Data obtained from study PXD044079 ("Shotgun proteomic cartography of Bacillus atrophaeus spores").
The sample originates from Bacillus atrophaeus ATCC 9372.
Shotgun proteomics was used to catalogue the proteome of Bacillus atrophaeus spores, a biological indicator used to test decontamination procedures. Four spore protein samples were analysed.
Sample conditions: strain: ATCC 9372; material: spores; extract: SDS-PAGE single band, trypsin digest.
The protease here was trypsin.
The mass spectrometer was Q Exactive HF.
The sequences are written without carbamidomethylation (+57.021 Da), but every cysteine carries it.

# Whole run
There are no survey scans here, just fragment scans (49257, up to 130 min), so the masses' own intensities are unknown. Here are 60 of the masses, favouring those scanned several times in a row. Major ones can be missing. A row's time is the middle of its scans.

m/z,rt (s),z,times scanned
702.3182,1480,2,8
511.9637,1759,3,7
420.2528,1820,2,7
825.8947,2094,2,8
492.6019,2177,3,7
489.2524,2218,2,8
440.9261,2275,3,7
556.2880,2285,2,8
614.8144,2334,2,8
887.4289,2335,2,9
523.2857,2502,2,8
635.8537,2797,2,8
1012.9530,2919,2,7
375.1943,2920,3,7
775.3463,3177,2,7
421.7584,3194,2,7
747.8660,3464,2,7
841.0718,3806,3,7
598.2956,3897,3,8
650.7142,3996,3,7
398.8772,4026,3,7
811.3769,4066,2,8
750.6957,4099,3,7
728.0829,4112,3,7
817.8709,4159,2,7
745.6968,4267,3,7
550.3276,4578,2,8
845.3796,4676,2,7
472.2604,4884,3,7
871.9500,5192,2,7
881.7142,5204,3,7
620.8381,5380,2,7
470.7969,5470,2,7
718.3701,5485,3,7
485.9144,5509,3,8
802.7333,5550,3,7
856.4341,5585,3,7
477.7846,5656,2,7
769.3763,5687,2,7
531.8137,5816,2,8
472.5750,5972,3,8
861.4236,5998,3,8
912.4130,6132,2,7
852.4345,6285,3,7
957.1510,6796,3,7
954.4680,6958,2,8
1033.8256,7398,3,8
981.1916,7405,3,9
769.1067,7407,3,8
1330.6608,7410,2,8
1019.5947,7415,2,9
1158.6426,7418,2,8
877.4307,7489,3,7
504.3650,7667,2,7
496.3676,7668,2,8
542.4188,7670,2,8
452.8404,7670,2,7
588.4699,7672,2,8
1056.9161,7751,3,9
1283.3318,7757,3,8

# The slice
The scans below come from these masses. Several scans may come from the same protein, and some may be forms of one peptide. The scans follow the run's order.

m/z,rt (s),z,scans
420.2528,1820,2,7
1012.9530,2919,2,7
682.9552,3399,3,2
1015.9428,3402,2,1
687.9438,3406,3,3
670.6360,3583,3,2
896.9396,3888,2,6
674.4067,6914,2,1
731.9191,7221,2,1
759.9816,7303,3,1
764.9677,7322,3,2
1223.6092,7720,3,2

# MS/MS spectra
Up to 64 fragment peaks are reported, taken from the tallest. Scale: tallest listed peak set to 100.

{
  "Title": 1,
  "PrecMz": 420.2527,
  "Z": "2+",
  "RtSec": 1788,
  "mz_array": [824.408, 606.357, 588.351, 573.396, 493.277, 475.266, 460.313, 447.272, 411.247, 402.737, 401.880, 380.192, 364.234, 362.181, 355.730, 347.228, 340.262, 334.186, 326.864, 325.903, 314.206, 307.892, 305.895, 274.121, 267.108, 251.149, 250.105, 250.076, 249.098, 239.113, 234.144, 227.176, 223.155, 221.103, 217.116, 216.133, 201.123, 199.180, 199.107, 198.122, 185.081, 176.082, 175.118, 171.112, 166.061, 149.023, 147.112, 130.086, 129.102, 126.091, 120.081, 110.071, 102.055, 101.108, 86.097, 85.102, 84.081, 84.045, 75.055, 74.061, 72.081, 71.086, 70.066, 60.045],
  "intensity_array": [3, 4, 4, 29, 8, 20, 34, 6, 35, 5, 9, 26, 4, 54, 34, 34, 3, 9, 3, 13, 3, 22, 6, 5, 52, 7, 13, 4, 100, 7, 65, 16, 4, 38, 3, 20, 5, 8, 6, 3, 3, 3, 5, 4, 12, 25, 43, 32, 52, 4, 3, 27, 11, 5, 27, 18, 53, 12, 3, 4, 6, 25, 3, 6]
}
Best hit: EHILLSK
Est. probability: 0.99
Other candidates: none found
Interpreted peaks: {"60.045": "immonium S", "84.045": "immonium E-H2O", "84.081": "immonium K-NH3", "86.097": "immonium L/I", "101.108": "immonium K", "102.055": "a1", "110.071": "immonium H", "129.102": "y1-H2O", "130.086": "y1-NH3", "147.112": "y1", "199.180": "internal IL-CO", "201.123": "internal LS", "216.133": "y2-H2O", "217.116": "y2-NH3", "223.155": "internal HI-CO", "227.176": "internal IL", "234.144": "y2", "239.113": "a2", "249.098": "b2-H2O", "251.149": "internal HI", "267.108": "b2", "314.206": "internal LLS", "347.228": "y3", "355.730": "y6++", "362.181": "b3-H2O", "364.234": "internal HIL", "380.192": "b3", "411.247": "parent-H2O++", "460.313": "y4", "475.266": "b4-H2O", "493.277": "b4", "573.396": "y5", "588.351": "b5-H2O", "606.357": "b5"}

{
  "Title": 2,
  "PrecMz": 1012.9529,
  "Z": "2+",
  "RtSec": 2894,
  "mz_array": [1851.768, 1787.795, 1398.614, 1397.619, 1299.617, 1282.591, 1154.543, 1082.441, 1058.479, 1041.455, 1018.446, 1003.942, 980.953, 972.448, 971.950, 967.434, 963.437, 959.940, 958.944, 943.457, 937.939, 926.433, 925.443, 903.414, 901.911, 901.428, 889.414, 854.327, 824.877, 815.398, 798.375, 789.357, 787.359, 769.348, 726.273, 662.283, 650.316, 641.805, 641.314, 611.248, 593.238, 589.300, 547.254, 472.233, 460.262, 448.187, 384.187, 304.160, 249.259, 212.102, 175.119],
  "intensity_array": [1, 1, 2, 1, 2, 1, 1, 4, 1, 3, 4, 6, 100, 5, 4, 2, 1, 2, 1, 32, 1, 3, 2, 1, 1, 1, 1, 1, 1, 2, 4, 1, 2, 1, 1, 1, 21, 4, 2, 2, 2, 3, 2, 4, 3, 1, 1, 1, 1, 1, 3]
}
Best hit: GTAM(ox)AYDQIDGAPEERER
Est. probability: 0.99
Other candidates: none found
Interpreted peaks: {"175.119": "y1", "212.102": "b3-H2O", "304.160": "y2", "384.187": "b5-CH4SO", "448.187": "b5", "460.262": "y3", "589.300": "y4", "593.238": "b6-H2O", "611.248": "b6", "641.314": "y11-H2O++", "641.805": "y11-NH3++", "650.316": "y11++", "726.273": "b7", "789.357": "y13++", "798.375": "y6-NH3", "815.398": "y6", "824.877": "y14++", "854.327": "b8", "903.414": "b9-CH4SO", "925.443": "y8-H2O", "926.433": "y8-NH3", "943.457": "y8", "980.953": "parent-CH4SO++", "1003.942": "parent-H2O++", "1018.446": "b10-CH4SO", "1041.455": "y9-NH3", "1058.479": "y9", "1082.441": "b10", "1154.543": "y10-NH3", "1282.591": "y11-NH3", "1299.617": "y11", "1397.619": "y12-NH3", "1398.614": "y12-NH3 isotope"}

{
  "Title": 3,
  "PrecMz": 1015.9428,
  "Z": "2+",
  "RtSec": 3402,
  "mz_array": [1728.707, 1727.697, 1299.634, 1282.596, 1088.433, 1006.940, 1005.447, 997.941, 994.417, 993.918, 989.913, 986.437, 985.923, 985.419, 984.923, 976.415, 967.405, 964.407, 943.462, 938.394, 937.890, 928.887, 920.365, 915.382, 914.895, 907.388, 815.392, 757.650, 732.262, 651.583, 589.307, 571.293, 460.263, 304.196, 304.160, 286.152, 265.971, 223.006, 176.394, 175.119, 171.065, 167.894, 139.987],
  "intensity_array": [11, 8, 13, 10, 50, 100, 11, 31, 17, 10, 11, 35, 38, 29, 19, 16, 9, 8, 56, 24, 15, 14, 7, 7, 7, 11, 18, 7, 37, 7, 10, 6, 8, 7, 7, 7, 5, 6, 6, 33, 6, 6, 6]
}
Best hit: GTAMAYDQIDGAPEERER, carrying a sodium ion in place of a proton (+21.982 Da) at an undetermined site
Est. probability: 0.40
Other candidates: none found
Interpreted peaks: {"175.119": "y1", "286.152": "y2-H2O", "304.160": "y2", "460.263": "y3", "571.293": "y4-H2O", "589.307": "y4", "732.262": "b7", "815.392": "y6", "920.365": "b17-NH3++", "928.887": "b17++", "943.462": "y8", "1006.940": "parent-H2O++", "1088.433": "b10", "1282.596": "y11-NH3", "1299.634": "y11", "1727.697": "b16", "1728.707": "b16 isotope"}

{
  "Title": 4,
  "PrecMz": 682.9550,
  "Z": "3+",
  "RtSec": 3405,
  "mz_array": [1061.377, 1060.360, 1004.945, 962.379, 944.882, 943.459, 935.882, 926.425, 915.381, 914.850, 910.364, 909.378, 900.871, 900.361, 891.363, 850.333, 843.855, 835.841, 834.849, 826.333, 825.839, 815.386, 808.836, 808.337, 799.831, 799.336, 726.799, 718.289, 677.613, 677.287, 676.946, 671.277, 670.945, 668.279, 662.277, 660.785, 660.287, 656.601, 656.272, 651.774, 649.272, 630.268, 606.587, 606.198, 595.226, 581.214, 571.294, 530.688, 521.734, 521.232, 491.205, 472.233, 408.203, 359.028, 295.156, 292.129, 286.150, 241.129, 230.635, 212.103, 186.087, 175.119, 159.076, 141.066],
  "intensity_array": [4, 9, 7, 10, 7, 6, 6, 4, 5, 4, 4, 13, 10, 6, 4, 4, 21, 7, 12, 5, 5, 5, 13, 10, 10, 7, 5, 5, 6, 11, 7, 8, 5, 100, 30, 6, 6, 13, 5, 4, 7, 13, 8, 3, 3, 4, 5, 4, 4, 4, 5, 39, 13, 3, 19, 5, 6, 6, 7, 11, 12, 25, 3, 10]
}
Best hit: GTAMAYDQIDGAPEERER plus a calcium ion in place of two protons (+37.947 Da), site not determined
Est. probability: 0.90
Other candidates: none found
Interpreted peaks: {"141.066": "b2-H2O", "159.076": "b2", "175.119": "y1", "212.103": "b3-H2O", "230.635": "y3++", "286.150": "y2-H2O", "295.156": "y4++", "408.203": "y6++", "472.233": "y8++", "521.232": "y9-NH3++", "521.734": "y9-NH3++ isotope", "571.294": "y4-H2O", "606.587": "y15+++", "630.268": "y16+++", "676.946": "parent-H2O+++", "718.289": "y12-NH3++", "726.799": "y12++", "799.336": "y13-H2O++", "799.831": "y13-H2O++ isotope", "808.337": "y13++", "808.836": "y13++ isotope", "834.849": "y14-H2O++", "843.855": "y14++", "900.361": "y15-H2O++", "909.378": "y15++", "926.425": "y8-NH3", "935.882": "y16-H2O++", "943.459": "y8"}

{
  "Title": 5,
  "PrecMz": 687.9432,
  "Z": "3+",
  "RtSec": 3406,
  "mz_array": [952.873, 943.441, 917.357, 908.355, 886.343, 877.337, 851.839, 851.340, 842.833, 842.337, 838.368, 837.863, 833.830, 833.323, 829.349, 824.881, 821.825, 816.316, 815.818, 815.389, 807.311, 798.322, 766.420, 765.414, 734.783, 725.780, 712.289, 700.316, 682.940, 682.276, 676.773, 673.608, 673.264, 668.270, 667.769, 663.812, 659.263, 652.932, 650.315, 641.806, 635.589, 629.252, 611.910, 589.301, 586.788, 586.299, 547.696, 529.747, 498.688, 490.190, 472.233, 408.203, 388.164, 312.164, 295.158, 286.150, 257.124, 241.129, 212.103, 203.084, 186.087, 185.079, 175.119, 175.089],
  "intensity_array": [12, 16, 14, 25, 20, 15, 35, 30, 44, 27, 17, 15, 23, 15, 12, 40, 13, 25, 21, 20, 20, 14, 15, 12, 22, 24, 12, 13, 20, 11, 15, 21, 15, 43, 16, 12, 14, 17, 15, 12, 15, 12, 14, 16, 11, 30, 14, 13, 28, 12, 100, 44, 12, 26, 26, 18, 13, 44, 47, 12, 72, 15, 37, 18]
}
Compared with scan 4, this peptide measures about 14.96 Da heavier. The peaks in common include that scan's y1, y4++, y6++, y8 and y8++. Moved by the same mass, divided by the ion's charge: that scan's y13++ to 815.818, y14++ to 851.340.
Best hit: GTAMAYDQIDGAPEERER + an iron(III) ion in place of three protons (+52.911 Da) (site open)
Est. probability: 0.90
Other candidates: none found
Interpreted peaks: {"175.089": "internal AM-CO", "175.119": "y1", "203.084": "internal AM", "212.103": "b3-H2O", "286.150": "y2-H2O", "295.158": "y4++", "408.203": "y6++", "472.233": "y8++", "529.747": "y9++", "586.299": "y10++", "589.301": "y4", "641.806": "y11-NH3++", "650.315": "y11++", "682.276": "parent-NH3+++", "725.780": "y12-NH3++", "807.311": "y13-NH3++", "815.389": "y6", "815.818": "y13++", "816.316": "y13++ isotope", "842.337": "y14-H2O++", "842.833": "y14-NH3++", "851.340": "y14++", "851.839": "y14++ isotope", "908.355": "y15-NH3++", "943.441": "y8"}

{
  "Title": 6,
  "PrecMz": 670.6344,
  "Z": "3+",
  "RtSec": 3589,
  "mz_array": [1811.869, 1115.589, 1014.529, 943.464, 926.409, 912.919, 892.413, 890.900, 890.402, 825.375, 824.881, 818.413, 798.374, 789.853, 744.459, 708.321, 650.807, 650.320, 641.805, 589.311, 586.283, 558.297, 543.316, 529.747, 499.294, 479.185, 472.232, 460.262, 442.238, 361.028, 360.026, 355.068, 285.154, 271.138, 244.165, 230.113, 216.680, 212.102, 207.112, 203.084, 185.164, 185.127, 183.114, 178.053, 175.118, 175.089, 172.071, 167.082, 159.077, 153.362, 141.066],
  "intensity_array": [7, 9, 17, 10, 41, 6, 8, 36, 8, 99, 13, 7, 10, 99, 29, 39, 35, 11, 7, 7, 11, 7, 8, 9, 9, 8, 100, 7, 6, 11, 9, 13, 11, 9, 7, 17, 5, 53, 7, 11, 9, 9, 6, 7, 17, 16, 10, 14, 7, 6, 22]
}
Against scan 2, this peptide measures about 15.01 Da lighter. Shared peaks include that scan's y1, y3, y4 and y8.
Best hit: GTAMAYDQ(deam)IDGAPEERER
Est. probability: 0.98
Other candidates: none found
Interpreted peaks: {"141.066": "b2-H2O", "159.077": "b2", "175.089": "internal AM-CO", "175.118": "y1", "203.084": "internal AM", "212.102": "b3-H2O", "230.113": "b3", "460.262": "y3", "472.232": "y8++", "529.747": "y9++", "586.283": "y10++", "589.311": "y4", "641.805": "y11-H2O++", "650.807": "y11++", "708.321": "y12++", "789.853": "y13++", "798.374": "y6-NH3", "825.375": "y14++", "890.900": "y15++", "926.409": "y16++", "943.464": "y8"}

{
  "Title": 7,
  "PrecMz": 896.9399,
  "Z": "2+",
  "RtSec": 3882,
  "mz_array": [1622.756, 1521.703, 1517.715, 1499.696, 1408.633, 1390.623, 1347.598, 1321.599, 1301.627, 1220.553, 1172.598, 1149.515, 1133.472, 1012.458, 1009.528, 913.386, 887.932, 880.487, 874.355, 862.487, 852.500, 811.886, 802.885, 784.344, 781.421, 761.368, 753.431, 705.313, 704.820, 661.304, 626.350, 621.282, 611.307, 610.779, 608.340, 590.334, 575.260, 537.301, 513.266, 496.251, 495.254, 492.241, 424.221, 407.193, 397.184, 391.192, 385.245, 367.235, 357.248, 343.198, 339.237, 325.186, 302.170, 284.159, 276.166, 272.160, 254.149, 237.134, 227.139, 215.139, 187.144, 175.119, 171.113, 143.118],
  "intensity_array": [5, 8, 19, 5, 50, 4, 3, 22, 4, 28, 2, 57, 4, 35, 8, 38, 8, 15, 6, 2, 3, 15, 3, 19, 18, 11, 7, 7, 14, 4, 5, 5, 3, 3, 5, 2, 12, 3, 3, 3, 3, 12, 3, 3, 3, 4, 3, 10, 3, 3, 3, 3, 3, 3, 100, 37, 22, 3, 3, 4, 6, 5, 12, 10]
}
Best hit: GITISTAHVEYETDTR
Est. probability: 0.99
Other candidates: none found
Interpreted peaks: {"143.118": "a2", "171.113": "b2", "175.119": "y1", "187.144": "internal IT-CO", "215.139": "internal IT", "237.134": "internal HV", "254.149": "b3-H2O", "272.160": "b3", "276.166": "y2", "284.159": "internal TIS-H2O", "302.170": "internal TIS", "357.248": "a4", "367.235": "b4-H2O", "385.245": "b4", "391.192": "y3", "397.184": "internal STAH", "492.241": "y4", "575.260": "y9++", "610.779": "y10++", "621.282": "y5", "626.350": "b7-H2O", "661.304": "y11++", "704.820": "y12++", "761.368": "y13++", "781.421": "b8", "784.344": "y6", "802.885": "y14-H2O++", "811.886": "y14++", "880.487": "b9", "887.932": "parent-H2O++", "913.386": "y7", "1009.528": "b10", "1012.458": "y8", "1149.515": "y9", "1172.598": "b11", "1220.553": "y10", "1301.627": "b12", "1321.599": "y11", "1390.623": "y12-H2O", "1408.633": "y12", "1499.696": "b14-H2O", "1517.715": "b14", "1521.703": "y13", "1622.756": "y14"}

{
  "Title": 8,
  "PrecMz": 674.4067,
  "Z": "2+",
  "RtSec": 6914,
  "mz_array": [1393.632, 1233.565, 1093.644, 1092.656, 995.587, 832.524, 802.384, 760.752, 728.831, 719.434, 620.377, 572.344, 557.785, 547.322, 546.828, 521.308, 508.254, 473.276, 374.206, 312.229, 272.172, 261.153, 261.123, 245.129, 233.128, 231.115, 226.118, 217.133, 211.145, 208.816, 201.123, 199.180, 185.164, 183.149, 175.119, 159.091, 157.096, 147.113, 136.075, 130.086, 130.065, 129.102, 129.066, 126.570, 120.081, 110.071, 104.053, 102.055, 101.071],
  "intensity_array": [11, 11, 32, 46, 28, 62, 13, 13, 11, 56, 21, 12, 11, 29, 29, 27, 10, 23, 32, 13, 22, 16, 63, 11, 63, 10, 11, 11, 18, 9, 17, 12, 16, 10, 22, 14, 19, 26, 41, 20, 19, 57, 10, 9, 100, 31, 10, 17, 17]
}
Best hit: VGVPYIVVFLNK
Est. probability: 0.99
Other candidates: none found
Interpreted peaks: {"120.081": "immonium F", "129.102": "a2", "130.086": "y1-NH3", "136.075": "immonium Y", "147.113": "y1", "157.096": "b2", "233.128": "internal PY-CO", "261.123": "internal PY", "261.153": "y2", "312.229": "internal IVV", "374.206": "internal PYI", "473.276": "internal VPYI", "521.308": "y4", "546.828": "y9++", "572.344": "internal PYIVV", "620.377": "y5", "719.434": "y6", "832.524": "y7", "995.587": "y8", "1092.656": "y9"}

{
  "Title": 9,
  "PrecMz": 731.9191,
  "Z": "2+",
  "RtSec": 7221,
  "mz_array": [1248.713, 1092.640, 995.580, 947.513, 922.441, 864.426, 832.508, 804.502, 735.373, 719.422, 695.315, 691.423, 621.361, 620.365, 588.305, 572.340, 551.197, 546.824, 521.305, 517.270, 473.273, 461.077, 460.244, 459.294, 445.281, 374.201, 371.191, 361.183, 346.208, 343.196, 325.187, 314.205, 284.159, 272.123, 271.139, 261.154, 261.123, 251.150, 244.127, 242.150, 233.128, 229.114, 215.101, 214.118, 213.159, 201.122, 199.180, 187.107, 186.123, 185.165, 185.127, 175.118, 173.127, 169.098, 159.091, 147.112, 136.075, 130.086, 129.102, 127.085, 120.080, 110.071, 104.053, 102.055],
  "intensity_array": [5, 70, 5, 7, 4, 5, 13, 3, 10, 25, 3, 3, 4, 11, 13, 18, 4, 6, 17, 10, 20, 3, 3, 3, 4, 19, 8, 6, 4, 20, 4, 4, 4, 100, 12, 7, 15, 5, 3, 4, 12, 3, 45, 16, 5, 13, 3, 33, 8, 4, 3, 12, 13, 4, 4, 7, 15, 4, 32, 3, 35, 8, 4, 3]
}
Compared with scan 8, this peptide measures about 115.02 Da heavier. Shared peaks include that scan's y1, y2, y4, y8, y9 and y9++. Moved by the same mass: that scan's b2 to 272.123 (b3 here).
Best hit: N(deam)VGVPYIVVFLNK
Est. probability: 0.98
Other candidates: none found
Interpreted peaks: {"120.080": "immonium F", "129.102": "y1-H2O", "130.086": "y1-NH3", "136.075": "immonium Y", "147.112": "y1", "185.165": "internal IV-CO", "187.107": "a2", "213.159": "internal IV", "215.101": "b2", "233.128": "internal PY-CO", "244.127": "a3", "261.123": "internal PY", "261.154": "y2", "272.123": "b3", "343.196": "a4", "346.208": "internal VVF", "371.191": "b4", "459.294": "internal IVVF", "473.273": "internal VPYI", "521.305": "y4", "546.824": "y9++", "572.340": "internal PYIVV", "995.580": "y8", "1092.640": "y9"}

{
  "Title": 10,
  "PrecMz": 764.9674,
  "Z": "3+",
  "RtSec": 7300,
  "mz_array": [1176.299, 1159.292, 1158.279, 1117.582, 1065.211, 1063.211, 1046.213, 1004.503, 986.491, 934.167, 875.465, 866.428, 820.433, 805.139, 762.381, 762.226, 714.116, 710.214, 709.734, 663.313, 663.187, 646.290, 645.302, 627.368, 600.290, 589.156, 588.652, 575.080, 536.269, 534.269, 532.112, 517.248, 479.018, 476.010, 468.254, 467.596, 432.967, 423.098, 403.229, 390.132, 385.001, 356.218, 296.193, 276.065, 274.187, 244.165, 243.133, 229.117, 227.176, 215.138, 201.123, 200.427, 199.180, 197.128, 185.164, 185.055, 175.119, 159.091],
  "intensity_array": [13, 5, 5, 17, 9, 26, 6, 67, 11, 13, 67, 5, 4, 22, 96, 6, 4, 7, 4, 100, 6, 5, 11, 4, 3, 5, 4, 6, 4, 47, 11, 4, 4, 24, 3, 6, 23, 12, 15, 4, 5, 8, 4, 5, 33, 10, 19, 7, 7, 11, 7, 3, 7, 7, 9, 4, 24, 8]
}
Best hit: CDM(ox)VDDEELLELVEMEVR + an iron(III) ion in place of three protons (+52.911 Da) (site open)
Est. probability: 0.90
Other candidates: none found
Interpreted peaks: {"175.119": "y1", "199.180": "internal LL-CO", "201.123": "internal VE-CO", "215.138": "internal EL-CO", "227.176": "internal LL", "229.117": "internal VE", "243.133": "internal EL", "274.187": "y2", "356.218": "internal ELL", "390.132": "internal EME", "403.229": "y3", "476.010": "b3", "517.248": "y4-NH3", "534.269": "y4", "575.080": "b4", "645.302": "y5-H2O", "646.290": "y5-NH3", "663.313": "y5", "762.381": "y6", "805.139": "b6", "875.465": "y7", "934.167": "b7", "986.491": "y8-H2O", "1004.503": "y8", "1063.211": "b8", "1117.582": "y9", "1158.279": "b9-H2O", "1159.292": "b9-H2O isotope", "1176.299": "b9"}

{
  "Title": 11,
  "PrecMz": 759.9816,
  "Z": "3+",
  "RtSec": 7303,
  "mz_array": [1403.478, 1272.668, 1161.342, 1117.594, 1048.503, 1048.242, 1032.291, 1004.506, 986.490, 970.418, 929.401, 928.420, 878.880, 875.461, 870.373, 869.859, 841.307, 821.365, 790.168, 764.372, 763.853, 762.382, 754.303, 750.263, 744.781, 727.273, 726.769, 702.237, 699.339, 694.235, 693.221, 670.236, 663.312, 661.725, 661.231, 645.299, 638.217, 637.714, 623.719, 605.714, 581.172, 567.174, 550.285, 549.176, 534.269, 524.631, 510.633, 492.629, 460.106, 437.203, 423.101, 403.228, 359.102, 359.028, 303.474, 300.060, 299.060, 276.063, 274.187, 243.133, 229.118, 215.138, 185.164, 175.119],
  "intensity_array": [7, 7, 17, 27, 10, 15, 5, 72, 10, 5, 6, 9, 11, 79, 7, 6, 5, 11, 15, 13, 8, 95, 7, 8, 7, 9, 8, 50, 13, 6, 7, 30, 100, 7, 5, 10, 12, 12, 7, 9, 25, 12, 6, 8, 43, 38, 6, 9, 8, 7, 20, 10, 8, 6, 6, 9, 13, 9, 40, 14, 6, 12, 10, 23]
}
Against scan 10, this peptide measures about 14.96 Da lighter. Shared peaks include scan 10's y2, y3, y4, y5, y6, y7, y8 and y9. Shifted by that mass: scan 10's b6 to 790.168, b8 to 1048.242, b9 to 1161.342.
Best hit: CDM(ox)VDDEELLELVEMEVR + a calcium ion in place of two protons (+37.947 Da) (site open)
Est. probability: 0.90
Other candidates: none found
Interpreted peaks: {"175.119": "y1", "215.138": "internal EL-CO", "229.118": "internal VE", "243.133": "internal EL", "274.187": "y2", "276.063": "b2", "359.102": "b3-CH4SO", "403.228": "y3", "423.101": "b3", "534.269": "y4", "550.285": "y9-H2O++", "645.299": "y5-H2O", "663.312": "y5", "754.303": "parent-NH3+++", "762.382": "y6", "790.168": "b6", "821.365": "y13++", "870.373": "y14-NH3++", "875.461": "y7", "878.880": "y14++", "928.420": "y15++", "986.490": "y8-H2O", "1004.506": "y8", "1048.242": "b8", "1117.594": "y9", "1161.342": "b9", "1403.478": "b11"}

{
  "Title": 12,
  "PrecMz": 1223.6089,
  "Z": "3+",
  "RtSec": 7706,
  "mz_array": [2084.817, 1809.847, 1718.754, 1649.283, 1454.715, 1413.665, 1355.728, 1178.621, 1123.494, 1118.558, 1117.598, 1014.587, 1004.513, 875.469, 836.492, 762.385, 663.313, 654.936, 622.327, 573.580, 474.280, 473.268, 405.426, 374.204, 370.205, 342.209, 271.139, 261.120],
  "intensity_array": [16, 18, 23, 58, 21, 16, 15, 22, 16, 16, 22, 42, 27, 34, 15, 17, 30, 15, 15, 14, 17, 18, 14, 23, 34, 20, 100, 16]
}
Best hit: NVGVPYIVVFLN(deam)KCDMVDDEELLELVEMEVR isolated at M+1
Est. probability: 0.55
Other candidates: NVGVPYIVVFLNKCDMVDDEELLELVEMEVR isolated at M+2 (prob. 0.35)
A deamidated peptide is hard to tell from a heavier isotope of the unmodified one.
Interpreted peaks (first sequence): {"271.139": "b3", "370.205": "b4", "663.313": "y5", "762.385": "y6", "875.469": "y7", "1004.513": "y8", "1117.598": "y9", "1413.665": "y23++", "1454.715": "y24-NH3++"}

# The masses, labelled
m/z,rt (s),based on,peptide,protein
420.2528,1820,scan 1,EHILLSK,tuf
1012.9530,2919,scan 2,GTAM(ox)AYDQIDGAPEERER,tuf
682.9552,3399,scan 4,GTAMAYDQIDGAPEERER + a calcium ion in place of two protons (+37.947 Da) (site open),tuf
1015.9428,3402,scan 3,"GTAMAYDQIDGAPEERER plus a sodium ion in place of a proton (+21.982 Da), site not determined (only a guess)","tuf, if the peptide is right"
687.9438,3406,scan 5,"GTAMAYDQIDGAPEERER, carrying an iron(III) ion in place of three protons (+52.911 Da) at an undetermined site",tuf
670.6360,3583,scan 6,GTAMAYDQ(deam)IDGAPEERER,tuf
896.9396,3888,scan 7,GITISTAHVEYETDTR,tuf
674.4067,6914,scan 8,VGVPYIVVFLNK,tuf
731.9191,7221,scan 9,N(deam)VGVPYIVVFLNK,tuf
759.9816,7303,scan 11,CDM(ox)VDDEELLELVEMEVR + a calcium ion in place of two protons (+37.947 Da) (site open),tuf
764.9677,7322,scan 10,CDM(ox)VDDEELLELVEMEVR with an iron(III) ion in place of three protons (+52.911 Da) (unlocalised),tuf
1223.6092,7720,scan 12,NVGVPYIVVFLN(deam)KCDMVDDEELLELVEMEVR isolated at M+1 (uncertain),tuf

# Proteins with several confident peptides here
- Scans 1, 2, 4, 5, 6, 7, 8, 9, 10, 11 and 12: 7 peptides of Elongation factor Tu (tuf, A0ABN3ZL50). These scans cover residues 43-76 and 119-156 of its 396 residues. Scan 3 may belong here too.